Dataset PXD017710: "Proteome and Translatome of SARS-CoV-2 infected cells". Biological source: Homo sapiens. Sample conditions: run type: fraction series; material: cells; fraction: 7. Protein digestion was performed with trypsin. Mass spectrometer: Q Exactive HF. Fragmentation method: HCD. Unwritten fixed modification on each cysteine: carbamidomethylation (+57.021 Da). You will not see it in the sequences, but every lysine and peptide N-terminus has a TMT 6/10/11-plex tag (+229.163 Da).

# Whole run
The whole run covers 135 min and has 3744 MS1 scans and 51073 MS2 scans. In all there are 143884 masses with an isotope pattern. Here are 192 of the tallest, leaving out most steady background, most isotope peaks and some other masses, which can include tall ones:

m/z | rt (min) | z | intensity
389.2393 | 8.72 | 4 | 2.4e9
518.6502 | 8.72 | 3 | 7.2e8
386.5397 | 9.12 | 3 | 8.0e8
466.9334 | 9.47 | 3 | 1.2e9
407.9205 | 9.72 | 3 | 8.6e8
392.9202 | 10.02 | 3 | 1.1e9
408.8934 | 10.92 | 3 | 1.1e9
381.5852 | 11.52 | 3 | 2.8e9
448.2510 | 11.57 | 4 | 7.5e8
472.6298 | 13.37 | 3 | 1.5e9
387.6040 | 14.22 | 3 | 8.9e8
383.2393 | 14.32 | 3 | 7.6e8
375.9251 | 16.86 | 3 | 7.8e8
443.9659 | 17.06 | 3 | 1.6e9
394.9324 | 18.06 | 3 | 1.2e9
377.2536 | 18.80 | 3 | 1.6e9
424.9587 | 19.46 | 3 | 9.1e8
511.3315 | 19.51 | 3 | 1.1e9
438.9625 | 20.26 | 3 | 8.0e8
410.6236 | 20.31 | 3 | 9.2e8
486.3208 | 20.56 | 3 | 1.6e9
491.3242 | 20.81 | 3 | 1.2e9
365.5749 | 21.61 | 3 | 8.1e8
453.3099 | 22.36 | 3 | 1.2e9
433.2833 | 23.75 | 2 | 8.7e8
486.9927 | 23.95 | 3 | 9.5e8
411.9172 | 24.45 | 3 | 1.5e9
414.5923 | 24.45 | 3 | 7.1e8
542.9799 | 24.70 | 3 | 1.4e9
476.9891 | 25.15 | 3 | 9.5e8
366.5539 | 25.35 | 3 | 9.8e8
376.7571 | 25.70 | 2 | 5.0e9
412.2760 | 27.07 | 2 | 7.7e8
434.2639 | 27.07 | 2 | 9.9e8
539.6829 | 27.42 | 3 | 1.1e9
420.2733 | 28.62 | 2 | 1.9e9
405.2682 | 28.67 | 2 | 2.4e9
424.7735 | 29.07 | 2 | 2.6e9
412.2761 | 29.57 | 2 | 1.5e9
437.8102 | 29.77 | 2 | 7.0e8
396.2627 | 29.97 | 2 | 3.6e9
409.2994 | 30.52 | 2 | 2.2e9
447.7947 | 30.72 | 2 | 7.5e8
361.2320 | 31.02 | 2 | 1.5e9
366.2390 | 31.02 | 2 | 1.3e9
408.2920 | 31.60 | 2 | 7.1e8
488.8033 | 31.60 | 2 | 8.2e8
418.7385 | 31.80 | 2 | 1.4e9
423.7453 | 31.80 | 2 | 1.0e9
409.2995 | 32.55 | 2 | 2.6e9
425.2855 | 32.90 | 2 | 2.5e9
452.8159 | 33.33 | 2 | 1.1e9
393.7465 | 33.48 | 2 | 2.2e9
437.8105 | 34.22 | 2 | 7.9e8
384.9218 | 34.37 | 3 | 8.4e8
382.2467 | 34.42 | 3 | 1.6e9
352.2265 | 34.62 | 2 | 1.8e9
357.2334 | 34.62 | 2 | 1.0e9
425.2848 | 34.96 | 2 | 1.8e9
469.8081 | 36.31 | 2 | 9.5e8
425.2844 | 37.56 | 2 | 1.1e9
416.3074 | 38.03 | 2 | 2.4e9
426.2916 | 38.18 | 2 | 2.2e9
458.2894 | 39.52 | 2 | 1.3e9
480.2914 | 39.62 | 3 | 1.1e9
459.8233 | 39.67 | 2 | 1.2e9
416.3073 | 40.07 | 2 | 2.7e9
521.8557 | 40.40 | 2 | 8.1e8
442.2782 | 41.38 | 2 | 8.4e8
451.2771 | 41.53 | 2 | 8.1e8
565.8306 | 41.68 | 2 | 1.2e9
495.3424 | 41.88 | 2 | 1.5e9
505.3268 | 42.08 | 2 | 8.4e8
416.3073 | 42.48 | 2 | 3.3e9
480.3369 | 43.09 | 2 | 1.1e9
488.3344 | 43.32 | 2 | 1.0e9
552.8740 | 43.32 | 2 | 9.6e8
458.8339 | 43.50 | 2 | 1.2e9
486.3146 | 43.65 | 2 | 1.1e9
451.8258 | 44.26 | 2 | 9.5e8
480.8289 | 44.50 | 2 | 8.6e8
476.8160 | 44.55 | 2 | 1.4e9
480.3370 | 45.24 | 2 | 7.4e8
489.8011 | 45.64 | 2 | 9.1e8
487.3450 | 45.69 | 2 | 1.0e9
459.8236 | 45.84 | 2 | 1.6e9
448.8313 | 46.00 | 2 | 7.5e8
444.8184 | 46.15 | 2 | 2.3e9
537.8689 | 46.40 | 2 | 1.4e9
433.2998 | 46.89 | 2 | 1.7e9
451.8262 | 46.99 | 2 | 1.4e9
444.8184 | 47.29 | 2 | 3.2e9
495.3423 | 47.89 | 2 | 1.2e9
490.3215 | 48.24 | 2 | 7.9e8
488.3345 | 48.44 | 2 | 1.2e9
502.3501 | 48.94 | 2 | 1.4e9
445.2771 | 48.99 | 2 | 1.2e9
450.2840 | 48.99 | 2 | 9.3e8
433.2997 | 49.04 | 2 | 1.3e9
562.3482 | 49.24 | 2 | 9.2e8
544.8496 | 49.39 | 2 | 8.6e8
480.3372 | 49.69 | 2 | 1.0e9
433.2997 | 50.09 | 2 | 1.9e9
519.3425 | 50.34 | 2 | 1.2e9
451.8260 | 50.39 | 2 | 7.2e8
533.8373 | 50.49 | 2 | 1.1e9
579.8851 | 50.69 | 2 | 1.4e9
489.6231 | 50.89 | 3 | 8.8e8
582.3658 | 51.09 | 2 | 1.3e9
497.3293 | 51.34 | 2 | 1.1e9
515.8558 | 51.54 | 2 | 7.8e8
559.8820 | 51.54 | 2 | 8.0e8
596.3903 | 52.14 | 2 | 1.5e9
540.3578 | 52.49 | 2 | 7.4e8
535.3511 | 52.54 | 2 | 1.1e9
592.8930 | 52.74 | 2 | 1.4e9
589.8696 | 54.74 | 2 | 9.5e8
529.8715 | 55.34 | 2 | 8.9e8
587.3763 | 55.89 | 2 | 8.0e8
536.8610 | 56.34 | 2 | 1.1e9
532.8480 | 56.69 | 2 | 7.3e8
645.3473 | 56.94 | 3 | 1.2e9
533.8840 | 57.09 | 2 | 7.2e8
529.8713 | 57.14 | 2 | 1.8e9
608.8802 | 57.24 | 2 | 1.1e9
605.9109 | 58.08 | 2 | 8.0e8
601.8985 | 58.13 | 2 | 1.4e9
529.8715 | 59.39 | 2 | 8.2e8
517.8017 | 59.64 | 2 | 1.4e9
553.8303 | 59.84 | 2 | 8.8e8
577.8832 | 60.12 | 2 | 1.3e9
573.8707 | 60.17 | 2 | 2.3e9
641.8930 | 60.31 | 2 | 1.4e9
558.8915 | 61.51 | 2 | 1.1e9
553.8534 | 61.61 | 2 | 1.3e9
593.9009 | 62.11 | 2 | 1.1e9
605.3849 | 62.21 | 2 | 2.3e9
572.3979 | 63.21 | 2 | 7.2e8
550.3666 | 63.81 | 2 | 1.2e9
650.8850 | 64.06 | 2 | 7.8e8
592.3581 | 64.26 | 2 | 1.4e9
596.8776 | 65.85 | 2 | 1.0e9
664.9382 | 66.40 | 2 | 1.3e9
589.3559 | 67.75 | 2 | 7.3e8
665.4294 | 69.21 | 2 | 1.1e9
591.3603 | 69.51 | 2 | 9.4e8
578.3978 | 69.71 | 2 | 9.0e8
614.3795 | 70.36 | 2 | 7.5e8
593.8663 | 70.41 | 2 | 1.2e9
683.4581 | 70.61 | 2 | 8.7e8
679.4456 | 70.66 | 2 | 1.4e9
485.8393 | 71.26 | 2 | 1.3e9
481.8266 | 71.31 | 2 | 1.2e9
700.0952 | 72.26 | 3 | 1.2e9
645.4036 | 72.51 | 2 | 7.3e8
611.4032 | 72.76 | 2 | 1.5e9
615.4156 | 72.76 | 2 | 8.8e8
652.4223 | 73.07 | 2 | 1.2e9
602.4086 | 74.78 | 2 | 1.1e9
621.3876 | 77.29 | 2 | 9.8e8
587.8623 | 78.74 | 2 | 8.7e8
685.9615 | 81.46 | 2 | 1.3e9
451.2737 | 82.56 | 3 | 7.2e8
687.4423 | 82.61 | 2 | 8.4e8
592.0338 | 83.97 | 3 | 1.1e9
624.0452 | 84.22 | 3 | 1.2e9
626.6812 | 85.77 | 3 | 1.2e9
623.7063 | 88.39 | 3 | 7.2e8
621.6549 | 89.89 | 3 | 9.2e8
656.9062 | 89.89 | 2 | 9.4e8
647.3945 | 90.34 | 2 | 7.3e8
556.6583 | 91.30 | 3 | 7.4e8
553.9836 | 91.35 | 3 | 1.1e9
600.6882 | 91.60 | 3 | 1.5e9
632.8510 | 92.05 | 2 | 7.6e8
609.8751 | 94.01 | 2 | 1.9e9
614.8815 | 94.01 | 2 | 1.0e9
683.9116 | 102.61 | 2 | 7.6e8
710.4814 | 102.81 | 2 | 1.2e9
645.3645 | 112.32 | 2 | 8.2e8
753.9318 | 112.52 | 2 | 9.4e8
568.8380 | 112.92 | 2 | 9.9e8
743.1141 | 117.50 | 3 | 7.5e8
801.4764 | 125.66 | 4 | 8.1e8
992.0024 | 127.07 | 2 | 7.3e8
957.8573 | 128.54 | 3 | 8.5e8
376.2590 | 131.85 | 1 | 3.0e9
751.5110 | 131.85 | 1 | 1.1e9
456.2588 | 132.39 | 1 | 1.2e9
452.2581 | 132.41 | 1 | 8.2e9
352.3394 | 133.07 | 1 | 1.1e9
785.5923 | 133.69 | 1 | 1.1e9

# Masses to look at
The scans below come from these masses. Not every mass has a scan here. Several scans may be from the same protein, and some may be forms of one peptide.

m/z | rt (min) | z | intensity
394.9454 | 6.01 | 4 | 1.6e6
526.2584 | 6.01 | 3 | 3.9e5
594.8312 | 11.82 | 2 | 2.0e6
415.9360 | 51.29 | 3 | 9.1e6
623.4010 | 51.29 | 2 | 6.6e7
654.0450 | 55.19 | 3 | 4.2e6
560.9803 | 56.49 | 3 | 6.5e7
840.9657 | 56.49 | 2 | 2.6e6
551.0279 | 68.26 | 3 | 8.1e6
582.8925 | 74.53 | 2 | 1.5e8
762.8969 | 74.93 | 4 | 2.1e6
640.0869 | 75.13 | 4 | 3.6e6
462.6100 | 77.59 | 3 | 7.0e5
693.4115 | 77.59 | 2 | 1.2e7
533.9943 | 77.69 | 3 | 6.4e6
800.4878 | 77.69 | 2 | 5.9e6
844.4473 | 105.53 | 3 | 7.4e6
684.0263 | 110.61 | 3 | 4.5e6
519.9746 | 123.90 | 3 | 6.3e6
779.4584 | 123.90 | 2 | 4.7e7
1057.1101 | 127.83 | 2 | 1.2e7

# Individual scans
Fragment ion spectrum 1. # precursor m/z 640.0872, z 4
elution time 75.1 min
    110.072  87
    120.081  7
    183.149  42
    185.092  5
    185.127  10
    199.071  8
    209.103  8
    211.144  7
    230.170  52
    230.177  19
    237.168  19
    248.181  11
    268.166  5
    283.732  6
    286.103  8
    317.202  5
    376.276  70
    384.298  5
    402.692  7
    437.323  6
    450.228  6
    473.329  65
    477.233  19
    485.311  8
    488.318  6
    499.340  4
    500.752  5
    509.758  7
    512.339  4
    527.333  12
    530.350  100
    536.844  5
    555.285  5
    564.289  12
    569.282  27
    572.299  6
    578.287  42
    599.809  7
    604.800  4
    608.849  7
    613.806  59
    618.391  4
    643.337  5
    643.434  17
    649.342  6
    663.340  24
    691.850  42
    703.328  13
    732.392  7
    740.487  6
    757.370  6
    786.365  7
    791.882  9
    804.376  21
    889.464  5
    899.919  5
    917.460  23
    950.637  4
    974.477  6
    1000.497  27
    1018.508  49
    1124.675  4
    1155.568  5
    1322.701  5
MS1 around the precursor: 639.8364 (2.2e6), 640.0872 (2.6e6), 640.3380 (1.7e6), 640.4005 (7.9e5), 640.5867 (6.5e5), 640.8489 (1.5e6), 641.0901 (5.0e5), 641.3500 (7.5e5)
Putative IDs:
- SCPETLTHAVGMSESPIGPK as its M+1 isotope (confidence 0.99)
Protein: Tensin-3 (TNS3, Q68CZ2)
Interpreted peaks:
m/z 530.350: y3
m/z 110.072: imm(H)
m/z 376.276: y1
m/z 473.329: y2
m/z 613.806: b9(2+)
m/z 230.170: cleaved tag
m/z 1018.508: b7
m/z 691.850: b11(2+)
m/z 578.287: b8(2+)
m/z 183.149: PI-CO internal
m/z 569.282: b8-H2O(2+)
m/z 1000.497: b7-H2O
m/z 663.340: b10(2+)
m/z 917.460: b6
m/z 804.376: b5
m/z 477.233: b2
m/z 237.168: y2(2+)
m/z 643.434: y4
m/z 703.328: b4
m/z 791.882: b13-H2O(2+)
m/z 209.103: HA internal
m/z 211.144: PI internal
m/z 786.365: b5-H2O
m/z 740.487: y5
m/z 757.370: b12(2+)
m/z 268.166: PIG internal
m/z 1155.568: b8
m/z 185.092: SP internal
m/z 317.202: b1
m/z 889.464: a6
m/z 899.919: b15-H2O(2+)
m/z 604.800: b9-H2O(2+)
m/z 512.339: y3-H2O

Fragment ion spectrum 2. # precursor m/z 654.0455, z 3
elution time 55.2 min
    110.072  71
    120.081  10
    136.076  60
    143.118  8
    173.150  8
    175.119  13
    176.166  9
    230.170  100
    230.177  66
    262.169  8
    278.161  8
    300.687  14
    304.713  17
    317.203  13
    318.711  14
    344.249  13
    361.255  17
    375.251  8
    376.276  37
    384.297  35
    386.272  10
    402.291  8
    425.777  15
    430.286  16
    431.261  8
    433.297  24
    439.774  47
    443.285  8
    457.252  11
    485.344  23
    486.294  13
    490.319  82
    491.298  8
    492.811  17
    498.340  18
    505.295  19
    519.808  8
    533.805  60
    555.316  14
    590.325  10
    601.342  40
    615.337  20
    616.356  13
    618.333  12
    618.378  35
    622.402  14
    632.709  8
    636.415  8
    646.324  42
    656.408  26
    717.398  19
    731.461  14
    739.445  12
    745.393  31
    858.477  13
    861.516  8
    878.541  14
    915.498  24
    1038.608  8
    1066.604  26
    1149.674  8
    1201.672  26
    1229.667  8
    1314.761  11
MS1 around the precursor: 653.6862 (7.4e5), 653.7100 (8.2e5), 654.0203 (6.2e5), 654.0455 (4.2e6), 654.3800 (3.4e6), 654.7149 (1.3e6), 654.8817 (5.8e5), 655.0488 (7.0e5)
Putative IDs:
- RHLIEMGYLQGGK (confidence 0.99)
Protein: N-acylneuraminate cytidylyltransferase (CMAS, Q8NFW8)
Interpreted peaks:
m/z 230.170: cleaved tag
m/z 490.319: y3
m/z 110.072: imm(H)
m/z 136.076: imm(Y)
m/z 533.805: b7(2+)
m/z 439.774: b5(2+)
m/z 376.276: y1
m/z 618.378: y4
m/z 1066.604: b7
m/z 1201.672: a8
m/z 433.297: y2
m/z 615.337: b8(2+)
m/z 505.295: b6(2+)
m/z 731.461: y5
m/z 878.541: b5
m/z 318.711: b3(2+)
m/z 386.272: b1
m/z 636.415: b3
m/z 262.169: b2(2+)
m/z 1229.667: b8
m/z 861.516: b5-NH3
m/z 431.261: b5-NH3(2+)
m/z 375.251: b4(2+)
m/z 1038.608: a7

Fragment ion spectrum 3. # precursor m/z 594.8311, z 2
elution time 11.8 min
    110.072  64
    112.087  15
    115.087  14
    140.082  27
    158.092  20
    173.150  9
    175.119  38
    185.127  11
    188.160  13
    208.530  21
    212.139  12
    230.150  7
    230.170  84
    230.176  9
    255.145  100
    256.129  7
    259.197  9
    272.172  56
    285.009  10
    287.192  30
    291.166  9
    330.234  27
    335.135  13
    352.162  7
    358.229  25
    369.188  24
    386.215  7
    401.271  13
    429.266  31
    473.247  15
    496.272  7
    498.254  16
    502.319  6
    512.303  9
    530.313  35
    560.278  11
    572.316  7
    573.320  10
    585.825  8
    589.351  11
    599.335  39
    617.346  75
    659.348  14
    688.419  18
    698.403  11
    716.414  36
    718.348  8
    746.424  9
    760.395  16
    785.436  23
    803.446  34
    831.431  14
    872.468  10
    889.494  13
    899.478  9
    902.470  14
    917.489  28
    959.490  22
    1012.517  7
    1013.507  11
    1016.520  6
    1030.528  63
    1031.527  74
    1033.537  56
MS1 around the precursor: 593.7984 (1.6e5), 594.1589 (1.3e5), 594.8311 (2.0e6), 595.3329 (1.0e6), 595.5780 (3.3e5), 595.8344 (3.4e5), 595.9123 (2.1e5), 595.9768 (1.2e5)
Putative IDs:
- GAATSVSNPR (confidence 0.99)
Protein: N-acylneuraminate cytidylyltransferase (CMAS, Q8NFW8)
Interpreted peaks:
m/z 255.145: y2-NH3
m/z 230.170: cleaved tag
m/z 617.346: b5
m/z 272.172: y2
m/z 599.335: b5-H2O
m/z 175.119: y1
m/z 716.414: b6
m/z 530.313: b4
m/z 803.446: b7
m/z 429.266: b3
m/z 287.192: b1
m/z 917.489: b8
m/z 330.234: a2
m/z 358.229: b2
m/z 369.188: y3-NH3
m/z 785.436: b7-H2O
m/z 158.092: y1-NH3
m/z 688.419: a6
m/z 760.395: y7
m/z 112.087: imm(R-NH3)
m/z 473.247: y4
m/z 902.470: y9
m/z 831.431: y8
m/z 659.348: y6
m/z 889.494: a8
m/z 401.271: a3
m/z 698.403: b6-H2O
m/z 589.351: a5
m/z 899.478: b8-H2O
m/z 259.197: a1
m/z 512.303: b4-H2O
m/z 585.825: parent-H2O(2+)
m/z 386.215: y3
m/z 572.316: y5
m/z 502.319: a4

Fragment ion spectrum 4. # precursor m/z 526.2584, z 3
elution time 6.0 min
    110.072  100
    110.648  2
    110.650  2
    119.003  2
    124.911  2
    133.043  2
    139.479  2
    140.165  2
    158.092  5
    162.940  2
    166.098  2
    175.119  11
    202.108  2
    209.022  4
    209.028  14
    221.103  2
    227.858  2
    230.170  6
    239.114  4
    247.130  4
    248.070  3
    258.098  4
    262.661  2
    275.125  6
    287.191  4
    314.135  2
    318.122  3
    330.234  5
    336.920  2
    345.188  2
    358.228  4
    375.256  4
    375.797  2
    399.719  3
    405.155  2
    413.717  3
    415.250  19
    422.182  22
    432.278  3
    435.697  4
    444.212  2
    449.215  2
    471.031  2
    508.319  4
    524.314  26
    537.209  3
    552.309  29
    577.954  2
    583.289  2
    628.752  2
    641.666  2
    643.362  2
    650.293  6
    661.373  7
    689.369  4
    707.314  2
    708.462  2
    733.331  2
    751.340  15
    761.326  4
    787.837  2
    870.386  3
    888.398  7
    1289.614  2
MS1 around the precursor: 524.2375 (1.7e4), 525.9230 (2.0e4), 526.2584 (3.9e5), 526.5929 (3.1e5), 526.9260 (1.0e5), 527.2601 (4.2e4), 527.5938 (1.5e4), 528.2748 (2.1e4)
Putative IDs:
- GAGHHHTLDSCR (confidence 0.99)
Protein: Desmocollin-2 (DSC2, Q02487) (or a close relative)
Interpreted peaks:
m/z 110.072: imm(H)
m/z 552.309: b4
m/z 524.314: a4
m/z 422.182: y3
m/z 415.250: b3
m/z 751.340: y6
m/z 175.119: y1
m/z 661.373: a5
m/z 888.398: y7
m/z 275.125: HH internal
m/z 230.170: cleaved tag
m/z 650.293: y5
m/z 158.092: y1-NH3
m/z 330.234: a2
m/z 689.369: b5
m/z 358.228: b2
m/z 239.114: HT internal
m/z 247.130: HH-CO internal
m/z 435.697: y7-H2O(2+)
m/z 287.191: b1
m/z 318.122: y2-NH3
m/z 870.386: y7-H2O
m/z 413.717: b6(2+)
m/z 248.070: SC internal
m/z 537.209: y4
m/z 733.331: y6-H2O
m/z 405.155: y3-NH3
m/z 345.188: b5(2+)
m/z 133.043: imm(C(cam))
m/z 221.103: HT-H2O internal

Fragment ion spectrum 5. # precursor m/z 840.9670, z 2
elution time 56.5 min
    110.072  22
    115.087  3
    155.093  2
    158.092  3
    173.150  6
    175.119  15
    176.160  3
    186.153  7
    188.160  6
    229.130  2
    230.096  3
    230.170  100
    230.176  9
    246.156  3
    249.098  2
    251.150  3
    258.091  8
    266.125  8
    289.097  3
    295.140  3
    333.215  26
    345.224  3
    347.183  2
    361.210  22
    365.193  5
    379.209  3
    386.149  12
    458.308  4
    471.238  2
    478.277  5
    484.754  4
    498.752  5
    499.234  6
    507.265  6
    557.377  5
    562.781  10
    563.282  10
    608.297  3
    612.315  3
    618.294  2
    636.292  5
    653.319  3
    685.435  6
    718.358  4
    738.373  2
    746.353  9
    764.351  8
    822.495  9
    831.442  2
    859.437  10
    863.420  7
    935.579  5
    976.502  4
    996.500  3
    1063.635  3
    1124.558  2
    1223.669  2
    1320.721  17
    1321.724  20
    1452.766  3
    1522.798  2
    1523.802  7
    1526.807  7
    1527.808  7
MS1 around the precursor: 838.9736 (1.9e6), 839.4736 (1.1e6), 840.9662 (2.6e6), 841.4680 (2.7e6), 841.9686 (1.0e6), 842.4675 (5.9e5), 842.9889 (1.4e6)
Putative IDs:
- MPCQLHQVIVAR (confidence 0.99)
Protein: Calpain-2 catalytic subunit (CAPN2, P17655)
Interpreted peaks:
m/z 230.170: cleaved tag
m/z 333.215: a1
m/z 110.072: imm(H)
m/z 361.210: b1
m/z 1321.724: y11 M+1
m/z 1320.721: y11
m/z 175.119: y1
m/z 386.149: PCQ internal
m/z 859.437: b5
m/z 563.282: b7(2+) M+1
m/z 562.781: b7(2+)
m/z 746.353: b4
m/z 822.495: y7
m/z 764.351: PCQLHQ internal
m/z 685.435: y6
m/z 507.265: QLHQ internal
m/z 499.234: PCQL internal
m/z 636.292: PCQLH internal
m/z 935.579: y8
m/z 498.752: b6(2+)
m/z 478.277: LHQV internal
m/z 557.377: y5
m/z 365.193: HQV internal
m/z 458.308: y4
m/z 718.358: a4
m/z 246.156: y2
m/z 612.315: b8(2+)
m/z 1063.635: y9
m/z 158.092: y1-NH3
m/z 379.209: QLH internal
m/z 996.500: b6
m/z 345.224: y3
m/z 831.442: a5
m/z 618.294: b3
m/z 229.130: y2-NH3
m/z 1124.558: b7
m/z 1223.669: y10

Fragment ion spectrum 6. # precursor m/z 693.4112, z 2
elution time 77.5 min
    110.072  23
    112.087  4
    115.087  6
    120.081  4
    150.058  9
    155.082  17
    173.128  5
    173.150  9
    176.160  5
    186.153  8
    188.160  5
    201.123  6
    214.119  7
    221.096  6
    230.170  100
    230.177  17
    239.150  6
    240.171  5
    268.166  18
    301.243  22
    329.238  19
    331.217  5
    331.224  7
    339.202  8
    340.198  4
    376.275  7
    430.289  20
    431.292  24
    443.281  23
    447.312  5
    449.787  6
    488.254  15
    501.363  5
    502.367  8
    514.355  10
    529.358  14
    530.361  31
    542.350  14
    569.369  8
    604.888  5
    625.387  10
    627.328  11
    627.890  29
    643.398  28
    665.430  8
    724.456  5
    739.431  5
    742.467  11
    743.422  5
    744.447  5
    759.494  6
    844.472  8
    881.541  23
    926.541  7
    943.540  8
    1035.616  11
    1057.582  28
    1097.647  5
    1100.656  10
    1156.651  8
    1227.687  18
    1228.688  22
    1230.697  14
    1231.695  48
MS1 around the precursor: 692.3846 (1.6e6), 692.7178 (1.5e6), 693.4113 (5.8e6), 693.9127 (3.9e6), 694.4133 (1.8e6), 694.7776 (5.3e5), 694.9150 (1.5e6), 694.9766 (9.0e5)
Putative IDs:
- VNVTVRPGLAM (confidence 0.99)
Protein: D-dopachrome decarboxylase (DDT, P30046) (or a close relative)
Interpreted peaks:
m/z 230.170: cleaved tag
m/z 1057.582: y10
m/z 643.398: b4
m/z 443.281: b2
m/z 881.541: b6-NH3
m/z 301.243: a1
m/z 329.238: b1
m/z 268.166: PGL internal
m/z 488.254: y5
m/z 542.350: b3
m/z 742.467: b5
m/z 1035.616: b8-NH3
m/z 627.328: y6-NH3
m/z 514.355: a3
m/z 625.387: b4-H2O
m/z 150.058: y1
m/z 943.540: y9
m/z 844.472: y8
m/z 339.202: PGLA internal
m/z 221.096: y2
m/z 449.787: b6(2+)
m/z 724.456: b5-H2O
m/z 743.422: y7
m/z 112.087: imm(R-NH3)

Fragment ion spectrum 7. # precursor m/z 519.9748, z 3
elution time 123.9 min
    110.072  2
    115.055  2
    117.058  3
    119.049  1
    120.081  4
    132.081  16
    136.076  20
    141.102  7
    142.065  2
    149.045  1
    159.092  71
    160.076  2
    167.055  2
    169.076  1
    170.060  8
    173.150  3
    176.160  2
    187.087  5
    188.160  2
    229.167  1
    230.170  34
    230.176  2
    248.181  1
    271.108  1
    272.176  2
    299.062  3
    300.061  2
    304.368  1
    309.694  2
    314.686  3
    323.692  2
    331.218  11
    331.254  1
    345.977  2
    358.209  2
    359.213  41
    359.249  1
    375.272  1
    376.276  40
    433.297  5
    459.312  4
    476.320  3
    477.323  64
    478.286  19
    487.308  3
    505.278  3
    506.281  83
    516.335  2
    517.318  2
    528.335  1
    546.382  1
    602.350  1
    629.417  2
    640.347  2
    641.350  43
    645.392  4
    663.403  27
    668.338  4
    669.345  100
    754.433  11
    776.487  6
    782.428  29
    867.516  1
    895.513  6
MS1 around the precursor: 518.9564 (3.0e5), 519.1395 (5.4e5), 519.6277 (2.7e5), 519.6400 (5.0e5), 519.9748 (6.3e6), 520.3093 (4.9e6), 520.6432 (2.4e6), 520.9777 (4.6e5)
Putative IDs:
- EFYILWTK (confidence 0.99)
Protein: Calpain-2 catalytic subunit (CAPN2, P17655)
Interpreted peaks:
m/z 669.345: b3
m/z 506.281: b2
m/z 159.092: imm(W)
m/z 477.323: y2
m/z 641.350: a3
m/z 359.213: b1
m/z 376.276: y1
m/z 230.170: cleaved tag
m/z 782.428: b4
m/z 663.403: y3
m/z 136.076: imm(Y)
m/z 478.286: a2
m/z 754.433: a4
m/z 331.218: a1
m/z 895.513: b5
m/z 776.487: y4
m/z 120.081: imm(F)
m/z 645.392: y3-H2O
m/z 459.312: y2-H2O
m/z 323.692: y3-NH3(2+)
m/z 867.516: a5
m/z 359.249: y1-NH3

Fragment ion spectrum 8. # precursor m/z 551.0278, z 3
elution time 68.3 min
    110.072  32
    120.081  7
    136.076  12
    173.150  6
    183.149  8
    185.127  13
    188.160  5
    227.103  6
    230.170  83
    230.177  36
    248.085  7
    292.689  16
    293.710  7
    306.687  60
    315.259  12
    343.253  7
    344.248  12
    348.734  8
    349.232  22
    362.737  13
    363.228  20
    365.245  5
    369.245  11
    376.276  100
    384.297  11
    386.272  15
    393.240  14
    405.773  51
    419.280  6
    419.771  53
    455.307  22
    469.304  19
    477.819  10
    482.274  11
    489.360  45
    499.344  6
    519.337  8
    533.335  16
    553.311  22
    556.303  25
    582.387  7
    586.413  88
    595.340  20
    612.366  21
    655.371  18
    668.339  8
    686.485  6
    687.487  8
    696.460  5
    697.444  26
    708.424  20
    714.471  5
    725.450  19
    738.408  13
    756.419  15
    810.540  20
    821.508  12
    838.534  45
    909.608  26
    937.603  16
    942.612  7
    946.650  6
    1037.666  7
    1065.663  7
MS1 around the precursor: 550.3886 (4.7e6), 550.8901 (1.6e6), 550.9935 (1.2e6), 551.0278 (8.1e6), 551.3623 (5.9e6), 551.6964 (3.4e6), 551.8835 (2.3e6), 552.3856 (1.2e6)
Putative IDs:
- RPEILVQPLK (confidence 0.99)
Protein: MAGUK p55 subfamily member 7 (MPP7, Q5T2T1)
Interpreted peaks:
m/z 376.276: y1
m/z 586.413: y3
m/z 230.170: cleaved tag
m/z 306.687: b3(2+)
m/z 419.771: b5(2+)
m/z 838.534: b5
m/z 489.360: y2
m/z 697.444: y4-NH3
m/z 909.608: a6
m/z 612.366: b3
m/z 595.340: b3-NH3
m/z 810.540: a5
m/z 363.228: b4(2+)
m/z 708.424: b4-NH3
m/z 469.304: b6(2+)
m/z 725.450: b4
m/z 937.603: b6
m/z 533.335: b7(2+)
m/z 386.272: b1
m/z 821.508: b5-NH3
m/z 293.710: y3(2+)
m/z 1037.666: a7
m/z 1065.663: b7
m/z 227.103: PE internal
m/z 696.460: y4-H2O
m/z 714.471: y4

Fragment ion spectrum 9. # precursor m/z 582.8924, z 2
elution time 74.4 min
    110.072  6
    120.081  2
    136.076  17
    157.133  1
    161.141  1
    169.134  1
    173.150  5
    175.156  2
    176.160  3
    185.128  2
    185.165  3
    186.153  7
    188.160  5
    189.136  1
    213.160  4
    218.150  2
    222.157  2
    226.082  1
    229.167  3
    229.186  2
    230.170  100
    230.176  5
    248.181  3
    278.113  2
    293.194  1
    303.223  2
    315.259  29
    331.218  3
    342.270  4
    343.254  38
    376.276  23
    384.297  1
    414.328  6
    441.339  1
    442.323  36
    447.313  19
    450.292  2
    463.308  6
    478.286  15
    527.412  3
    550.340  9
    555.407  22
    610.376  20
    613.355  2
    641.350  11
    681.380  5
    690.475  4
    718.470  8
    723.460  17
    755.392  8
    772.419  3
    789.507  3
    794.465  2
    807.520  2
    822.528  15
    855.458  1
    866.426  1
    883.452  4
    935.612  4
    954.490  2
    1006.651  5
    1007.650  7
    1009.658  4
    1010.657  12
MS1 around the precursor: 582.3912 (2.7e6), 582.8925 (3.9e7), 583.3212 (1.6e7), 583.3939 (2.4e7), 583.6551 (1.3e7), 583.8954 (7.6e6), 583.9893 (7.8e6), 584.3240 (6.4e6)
Putative IDs: no confident match
Seems to contain ions of: TFYNQAIMSSK [z=3] - y1 376.276, y2 463.308, b2 478.286, y3 550.340, b3 641.350, y4 681.380, b4 755.392, y5 794.465, b5 883.452, b6 954.490

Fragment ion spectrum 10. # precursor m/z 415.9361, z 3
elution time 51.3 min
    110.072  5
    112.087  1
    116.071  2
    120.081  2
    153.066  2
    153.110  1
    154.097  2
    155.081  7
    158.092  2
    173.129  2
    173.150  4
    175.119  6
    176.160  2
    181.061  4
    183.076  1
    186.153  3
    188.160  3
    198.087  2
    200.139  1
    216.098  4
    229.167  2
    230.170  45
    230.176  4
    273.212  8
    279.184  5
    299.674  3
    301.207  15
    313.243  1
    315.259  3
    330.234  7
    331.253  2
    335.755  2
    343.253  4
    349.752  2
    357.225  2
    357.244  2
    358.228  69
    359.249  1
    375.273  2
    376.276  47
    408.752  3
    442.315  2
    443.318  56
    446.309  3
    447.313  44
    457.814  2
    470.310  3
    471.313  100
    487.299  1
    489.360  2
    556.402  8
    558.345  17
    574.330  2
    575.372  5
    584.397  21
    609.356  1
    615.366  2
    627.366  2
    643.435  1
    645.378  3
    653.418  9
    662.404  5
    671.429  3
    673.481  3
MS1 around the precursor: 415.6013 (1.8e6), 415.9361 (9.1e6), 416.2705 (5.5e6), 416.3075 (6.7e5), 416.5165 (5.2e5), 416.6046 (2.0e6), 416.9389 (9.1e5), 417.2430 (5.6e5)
Putative IDs:
- AGLLSQAK (confidence 0.99)
Protein: Exosome complex component MTR3 (EXOSC6, Q5RKV6)
Interpreted peaks:
m/z 471.313: b3
m/z 358.228: b2
m/z 443.318: a3
m/z 376.276: y1
m/z 230.170: cleaved tag
m/z 447.313: y2
m/z 584.397: b4
m/z 558.345: y3-NH3
m/z 301.207: b1
m/z 653.418: b5-H2O
m/z 273.212: a1
m/z 556.402: a4
m/z 330.234: a2
m/z 575.372: y3
m/z 662.404: y4
m/z 216.098: SQ internal
m/z 645.378: y4-NH3
m/z 671.429: b5
m/z 198.087: SQ-H2O internal
m/z 643.435: a5
m/z 359.249: y1-NH3

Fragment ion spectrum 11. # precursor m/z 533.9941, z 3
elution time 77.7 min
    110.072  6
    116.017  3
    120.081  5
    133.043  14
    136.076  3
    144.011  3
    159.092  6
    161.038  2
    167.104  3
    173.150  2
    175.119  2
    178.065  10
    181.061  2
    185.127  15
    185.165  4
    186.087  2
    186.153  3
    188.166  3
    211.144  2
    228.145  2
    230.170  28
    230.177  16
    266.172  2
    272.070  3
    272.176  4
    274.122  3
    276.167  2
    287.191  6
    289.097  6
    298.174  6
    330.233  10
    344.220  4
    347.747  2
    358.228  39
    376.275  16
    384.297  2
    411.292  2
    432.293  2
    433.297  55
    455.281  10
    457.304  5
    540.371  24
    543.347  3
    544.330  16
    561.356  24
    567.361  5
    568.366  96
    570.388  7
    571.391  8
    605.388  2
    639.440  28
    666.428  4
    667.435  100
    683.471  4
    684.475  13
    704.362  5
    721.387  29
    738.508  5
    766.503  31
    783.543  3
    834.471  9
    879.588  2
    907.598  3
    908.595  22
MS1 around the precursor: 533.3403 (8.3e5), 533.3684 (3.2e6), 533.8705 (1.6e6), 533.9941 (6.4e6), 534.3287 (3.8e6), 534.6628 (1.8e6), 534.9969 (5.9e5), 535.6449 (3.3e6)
Putative IDs:
- GAPLVVICQGK (confidence 0.99)
Protein: Dihydropyrimidinase-related protein 3 (DPYSL3, Q14195)
Interpreted peaks:
m/z 667.435: b5
m/z 568.366: b4
m/z 433.297: y2
m/z 358.228: b2
m/z 766.503: b6
m/z 721.387: y4
m/z 230.170: cleaved tag
m/z 639.440: a5
m/z 561.356: y3
m/z 540.371: a4
m/z 544.330: y3-NH3
m/z 376.275: y1
m/z 133.043: imm(C(cam))
m/z 330.233: a2
m/z 455.281: b3
m/z 834.471: y5
m/z 287.191: b1
m/z 289.097: CQ internal
m/z 738.508: a6
m/z 704.362: y4-NH3
m/z 274.122: IC internal
m/z 543.347: y3-H2O
m/z 186.087: QG internal
m/z 211.144: PL internal
m/z 879.588: b7

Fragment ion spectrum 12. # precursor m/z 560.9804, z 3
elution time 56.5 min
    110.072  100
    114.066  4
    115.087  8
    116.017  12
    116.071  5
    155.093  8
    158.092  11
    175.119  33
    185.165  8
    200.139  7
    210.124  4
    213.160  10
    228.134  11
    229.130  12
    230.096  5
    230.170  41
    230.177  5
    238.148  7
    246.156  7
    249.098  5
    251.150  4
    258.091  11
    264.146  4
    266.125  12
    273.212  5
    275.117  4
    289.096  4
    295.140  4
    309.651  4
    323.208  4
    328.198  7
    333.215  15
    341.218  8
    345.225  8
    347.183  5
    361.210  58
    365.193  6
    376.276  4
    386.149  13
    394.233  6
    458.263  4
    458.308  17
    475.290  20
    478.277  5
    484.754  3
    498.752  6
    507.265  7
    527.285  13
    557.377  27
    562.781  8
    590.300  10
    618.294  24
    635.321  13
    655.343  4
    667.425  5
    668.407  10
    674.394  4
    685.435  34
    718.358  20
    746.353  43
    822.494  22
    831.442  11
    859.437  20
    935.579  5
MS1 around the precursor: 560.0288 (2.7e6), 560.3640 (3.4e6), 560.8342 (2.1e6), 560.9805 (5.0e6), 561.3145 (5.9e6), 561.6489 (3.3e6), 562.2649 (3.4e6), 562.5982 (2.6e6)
The same neutral mass as scan 5, in a different charge state and at about the same time. The peaks in common include that scan's y1, y2, y3, y4, y5, y6, y7 and y8.
Putative IDs:
- MPCQLHQVIVAR (confidence 0.99)
Protein: Calpain-2 catalytic subunit (CAPN2, P17655)
Interpreted peaks:
m/z 110.072: imm(H)
m/z 361.210: b1
m/z 746.353: b4
m/z 230.170: cleaved tag
m/z 685.435: y6
m/z 175.119: y1
m/z 557.377: y5
m/z 618.294: b3
m/z 822.494: y7
m/z 718.358: a4
m/z 859.437: b5
m/z 458.308: y4
m/z 333.215: a1
m/z 386.149: PCQ internal
m/z 229.130: y2-NH3
m/z 266.125: HQ internal
m/z 228.134: QV internal
m/z 158.092: y1-NH3
m/z 831.442: a5
m/z 258.091: PC internal
m/z 668.407: y6-NH3
m/z 213.160: VI internal
m/z 590.300: a3
m/z 345.225: y3
m/z 562.781: b7(2+)
m/z 185.165: VI-CO internal
m/z 341.218: QVI internal
m/z 200.139: QV-CO internal
m/z 507.265: QLHQ internal
m/z 328.198: y3-NH3
m/z 246.156: y2
m/z 365.193: HQV internal
m/z 498.752: b6(2+)
m/z 935.579: y8
m/z 230.096: PC-CO internal
m/z 478.277: LHQV internal
m/z 251.150: LH internal
m/z 458.263: b2
m/z 289.096: CQ internal

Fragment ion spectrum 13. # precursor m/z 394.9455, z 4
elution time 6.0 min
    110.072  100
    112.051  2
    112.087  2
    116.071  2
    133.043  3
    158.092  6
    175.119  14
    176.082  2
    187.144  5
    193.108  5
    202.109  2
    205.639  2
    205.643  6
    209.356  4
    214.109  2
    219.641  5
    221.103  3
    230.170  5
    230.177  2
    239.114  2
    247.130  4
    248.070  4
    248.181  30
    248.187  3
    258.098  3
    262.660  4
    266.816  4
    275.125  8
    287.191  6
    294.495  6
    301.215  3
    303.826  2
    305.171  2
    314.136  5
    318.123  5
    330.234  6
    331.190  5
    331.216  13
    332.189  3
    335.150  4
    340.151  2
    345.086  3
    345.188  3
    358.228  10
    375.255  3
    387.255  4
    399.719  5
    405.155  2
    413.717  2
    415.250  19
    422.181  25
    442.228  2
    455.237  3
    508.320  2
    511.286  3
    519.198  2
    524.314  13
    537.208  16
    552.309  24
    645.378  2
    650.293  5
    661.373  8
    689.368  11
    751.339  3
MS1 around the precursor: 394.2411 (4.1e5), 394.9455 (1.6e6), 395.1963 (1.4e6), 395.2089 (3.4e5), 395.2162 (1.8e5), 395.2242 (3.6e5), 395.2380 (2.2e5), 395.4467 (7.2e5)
Same neutral mass as scan 4, at another charge and at about the same time. Recurring here: that scan's b5, b5(2+), b6(2+), y1, y3, y4, y5 and y6.
Putative IDs:
- GAGHHHTLDSCR (confidence 0.99)
Protein: Desmocollin-2 (DSC2, Q02487) (or a close relative)
Interpreted peaks:
m/z 110.072: imm(H)
m/z 422.181: y3
m/z 552.309: b4
m/z 415.250: b3
m/z 537.208: y4
m/z 175.119: y1
m/z 524.314: a4
m/z 689.368: b5
m/z 358.228: b2
m/z 275.125: HH internal
m/z 661.373: a5
m/z 330.234: a2
m/z 158.092: y1-NH3
m/z 287.191: b1
m/z 230.170: cleaved tag
m/z 318.123: y2-NH3
m/z 650.293: y5
m/z 387.255: a3
m/z 335.150: y2
m/z 248.070: SC internal
m/z 247.130: HH-CO internal
m/z 345.188: b5(2+)
m/z 221.103: HT-H2O internal
m/z 133.043: imm(C(cam))
m/z 455.237: b7-H2O(2+)
m/z 751.339: y6
m/z 239.114: HT internal
m/z 519.198: y4-H2O
m/z 405.155: y3-NH3
m/z 413.717: b6(2+)
m/z 112.087: imm(R-NH3)

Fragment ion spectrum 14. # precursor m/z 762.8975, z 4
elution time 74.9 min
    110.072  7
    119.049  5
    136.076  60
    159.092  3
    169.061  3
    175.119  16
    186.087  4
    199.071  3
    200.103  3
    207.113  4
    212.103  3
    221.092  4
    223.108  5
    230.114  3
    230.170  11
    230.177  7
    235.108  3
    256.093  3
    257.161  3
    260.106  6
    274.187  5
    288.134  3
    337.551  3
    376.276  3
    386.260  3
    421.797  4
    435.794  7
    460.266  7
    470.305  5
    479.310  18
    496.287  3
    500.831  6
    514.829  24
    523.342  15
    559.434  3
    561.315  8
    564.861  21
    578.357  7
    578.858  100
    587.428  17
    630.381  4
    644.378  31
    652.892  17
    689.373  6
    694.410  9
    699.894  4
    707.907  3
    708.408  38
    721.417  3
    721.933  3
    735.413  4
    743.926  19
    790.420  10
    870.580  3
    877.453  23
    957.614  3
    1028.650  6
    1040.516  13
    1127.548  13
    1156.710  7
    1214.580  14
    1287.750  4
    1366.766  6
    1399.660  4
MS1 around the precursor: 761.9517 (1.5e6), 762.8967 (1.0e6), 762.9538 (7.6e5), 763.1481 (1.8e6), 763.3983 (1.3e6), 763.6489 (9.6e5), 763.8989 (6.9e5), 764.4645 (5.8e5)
Putative IDs:
- KPSVSAQMQAYGQSSYSTQTWVR (confidence 0.99)
Protein: Tensin-3 (TNS3, Q68CZ2)
Interpreted peaks:
m/z 578.858: b7(2+)
m/z 136.076: imm(Y)
m/z 708.408: b9(2+)
m/z 644.378: b8(2+)
m/z 514.829: b6(2+)
m/z 877.453: y7
m/z 743.926: b10(2+)
m/z 479.310: b5(2+)
m/z 587.428: b1
m/z 175.119: y1
m/z 1214.580: y10
m/z 1127.548: y9
m/z 1040.516: y8
m/z 230.170: cleaved tag
m/z 790.420: y6
m/z 561.315: y4
m/z 435.794: b4(2+)
m/z 460.266: y3
m/z 1156.710: b7
m/z 1028.650: b6
m/z 689.373: y5
m/z 260.106: QM internal
m/z 470.305: b5-H2O(2+)
m/z 274.187: y2
m/z 186.087: GQ internal
m/z 1399.660: y12
m/z 207.113: AY-CO internal
m/z 1287.750: b8
m/z 735.413: b10-NH3(2+)
m/z 699.894: b9-NH3(2+)
m/z 221.092: YG internal
m/z 159.092: imm(W)
m/z 257.161: y2-NH3
m/z 870.580: b4
m/z 200.103: AQ internal
m/z 957.614: b5
m/z 559.434: a1
m/z 386.260: b3(2+)
m/z 288.134: TW internal
m/z 235.108: AY internal
m/z 212.103: TQ-H2O internal
m/z 230.114: TQ internal

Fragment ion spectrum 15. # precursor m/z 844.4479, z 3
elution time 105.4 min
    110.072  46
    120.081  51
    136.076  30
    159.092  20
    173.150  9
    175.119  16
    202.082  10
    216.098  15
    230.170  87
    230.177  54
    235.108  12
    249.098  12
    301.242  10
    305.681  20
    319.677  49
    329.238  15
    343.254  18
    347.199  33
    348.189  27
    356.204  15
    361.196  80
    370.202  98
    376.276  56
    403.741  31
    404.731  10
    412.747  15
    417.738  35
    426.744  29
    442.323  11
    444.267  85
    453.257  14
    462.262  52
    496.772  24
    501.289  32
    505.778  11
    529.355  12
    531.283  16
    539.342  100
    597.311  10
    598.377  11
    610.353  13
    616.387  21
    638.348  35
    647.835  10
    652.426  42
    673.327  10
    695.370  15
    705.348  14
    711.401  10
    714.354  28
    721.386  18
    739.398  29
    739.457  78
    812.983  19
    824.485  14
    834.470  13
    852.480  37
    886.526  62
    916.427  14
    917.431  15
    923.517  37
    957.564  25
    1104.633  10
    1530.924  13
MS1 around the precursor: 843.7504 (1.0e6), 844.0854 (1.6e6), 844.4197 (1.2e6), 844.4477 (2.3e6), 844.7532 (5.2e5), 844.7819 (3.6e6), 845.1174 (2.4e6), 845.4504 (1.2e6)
Putative IDs:
- FSTTTSSSGRARAPSPGDYK (confidence 0.50)
Protein: Protein AF-17 (MLLT6, P55198), if the peptide is right
Interpreted peaks:
m/z 539.342: y2
m/z 376.276: y1
m/z 120.081: imm(F)
m/z 347.199: y4-H2O(2+)
m/z 136.076: imm(Y)
m/z 496.772: y7(2+)
m/z 356.204: y4(2+)
m/z 610.353: y9(2+)
m/z 711.401: y4
m/z 647.835: b11-H2O(2+)
m/z 404.731: y5(2+)

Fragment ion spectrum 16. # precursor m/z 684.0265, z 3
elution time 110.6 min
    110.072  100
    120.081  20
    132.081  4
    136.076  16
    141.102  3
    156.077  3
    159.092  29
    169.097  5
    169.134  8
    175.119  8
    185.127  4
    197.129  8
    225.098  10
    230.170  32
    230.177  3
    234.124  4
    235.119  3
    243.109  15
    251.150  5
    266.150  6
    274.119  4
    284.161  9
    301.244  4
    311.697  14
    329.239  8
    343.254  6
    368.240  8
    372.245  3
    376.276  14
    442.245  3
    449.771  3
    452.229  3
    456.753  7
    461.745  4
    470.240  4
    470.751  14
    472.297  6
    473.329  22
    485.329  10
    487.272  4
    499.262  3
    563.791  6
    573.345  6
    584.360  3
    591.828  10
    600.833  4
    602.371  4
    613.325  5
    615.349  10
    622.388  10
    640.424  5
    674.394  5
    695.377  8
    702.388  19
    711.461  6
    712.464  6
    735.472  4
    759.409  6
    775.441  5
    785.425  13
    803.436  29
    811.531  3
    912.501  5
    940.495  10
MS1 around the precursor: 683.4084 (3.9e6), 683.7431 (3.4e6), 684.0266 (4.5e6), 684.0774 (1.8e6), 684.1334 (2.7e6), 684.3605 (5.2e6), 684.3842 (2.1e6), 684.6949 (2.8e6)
Putative IDs:
- LETETHWVPVSWLHS (confidence 0.99)
Protein: MAGUK p55 subfamily member 7 (MPP7, Q5T2T1)
Interpreted peaks:
m/z 110.072: imm(H)
m/z 230.170: cleaved tag
m/z 159.092: imm(W)
m/z 803.436: b5
m/z 702.388: b4
m/z 243.109: y2
m/z 470.751: b6(2+)
m/z 785.425: b5-H2O
m/z 940.495: b6
m/z 225.098: y2-H2O
m/z 284.161: PVS internal
m/z 169.134: VP-CO internal
m/z 197.129: VP internal
m/z 472.297: b2
m/z 563.791: b7(2+)
m/z 266.150: PVS-H2O internal
m/z 343.254: b1
m/z 573.345: b3
m/z 775.441: a5
m/z 613.325: b8(2+)
m/z 251.150: LH internal
m/z 674.394: a4
m/z 912.501: a6
m/z 470.240: PVSW internal
m/z 461.745: b6-H2O(2+)
m/z 274.119: SW internal
Likely interfering peptide: AALHLYSNTLNFQISEVEPK [z=4] - b2 372.245, y1 376.276, y2 473.329, b3 485.329, y3 602.371, b4 622.388, b5 735.472

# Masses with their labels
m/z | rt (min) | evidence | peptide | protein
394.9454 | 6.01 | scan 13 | GAGHHHTLDSCR | DSC2 (or a close relative)
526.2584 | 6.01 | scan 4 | GAGHHHTLDSCR | DSC2 (or a close relative)
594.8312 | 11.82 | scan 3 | GAATSVSNPR | CMAS
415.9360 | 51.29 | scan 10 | AGLLSQAK | EXOSC6
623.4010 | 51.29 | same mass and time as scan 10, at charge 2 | AGLLSQAK | EXOSC6
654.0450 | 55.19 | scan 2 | RHLIEMGYLQGGK | CMAS
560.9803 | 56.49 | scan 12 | MPCQLHQVIVAR | CAPN2
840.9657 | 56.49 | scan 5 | MPCQLHQVIVAR | CAPN2
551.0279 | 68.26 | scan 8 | RPEILVQPLK | MPP7
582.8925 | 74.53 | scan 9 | unknown | -
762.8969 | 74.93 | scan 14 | KPSVSAQMQAYGQSSYSTQTWVR | TNS3
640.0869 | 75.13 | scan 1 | SCPETLTHAVGMSESPIGPK as its M+1 isotope | TNS3
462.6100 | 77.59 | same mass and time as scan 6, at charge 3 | VNVTVRPGLAM | DDT (or a close relative)
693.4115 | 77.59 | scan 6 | VNVTVRPGLAM | DDT (or a close relative)
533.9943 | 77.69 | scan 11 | GAPLVVICQGK | DPYSL3
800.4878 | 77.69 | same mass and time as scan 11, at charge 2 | GAPLVVICQGK | DPYSL3
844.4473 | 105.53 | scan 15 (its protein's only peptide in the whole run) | FSTTTSSSGRARAPSPGDYK (only a guess) | MLLT6, if the peptide is right (rests on one peptide)
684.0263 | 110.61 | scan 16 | LETETHWVPVSWLHS | MPP7
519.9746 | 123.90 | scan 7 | EFYILWTK | CAPN2
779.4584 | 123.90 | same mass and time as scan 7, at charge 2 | EFYILWTK | CAPN2
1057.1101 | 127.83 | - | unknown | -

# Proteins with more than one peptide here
- Scans 1 and 14: 2 peptides of Tensin-3 (TNS3, Q68CZ2). These scans cover residues 569-591 and 887-906 of its 1445 residues.
- Scans 2 and 3: 2 peptides of N-acylneuraminate cytidylyltransferase (CMAS, Q8NFW8). These scans cover residues 7-16 and 222-234 of its 434 residues.
- Scans 5, 7 and 12: 2 peptides of Calpain-2 catalytic subunit (CAPN2, P17655). These scans cover residues 596-603 and 638-649 of its 700 residues.
- Scans 8 and 16: 2 peptides of MAGUK p55 subfamily member 7 (MPP7, Q5T2T1). These scans cover residues 302-311 and 562-576 of its 576 residues.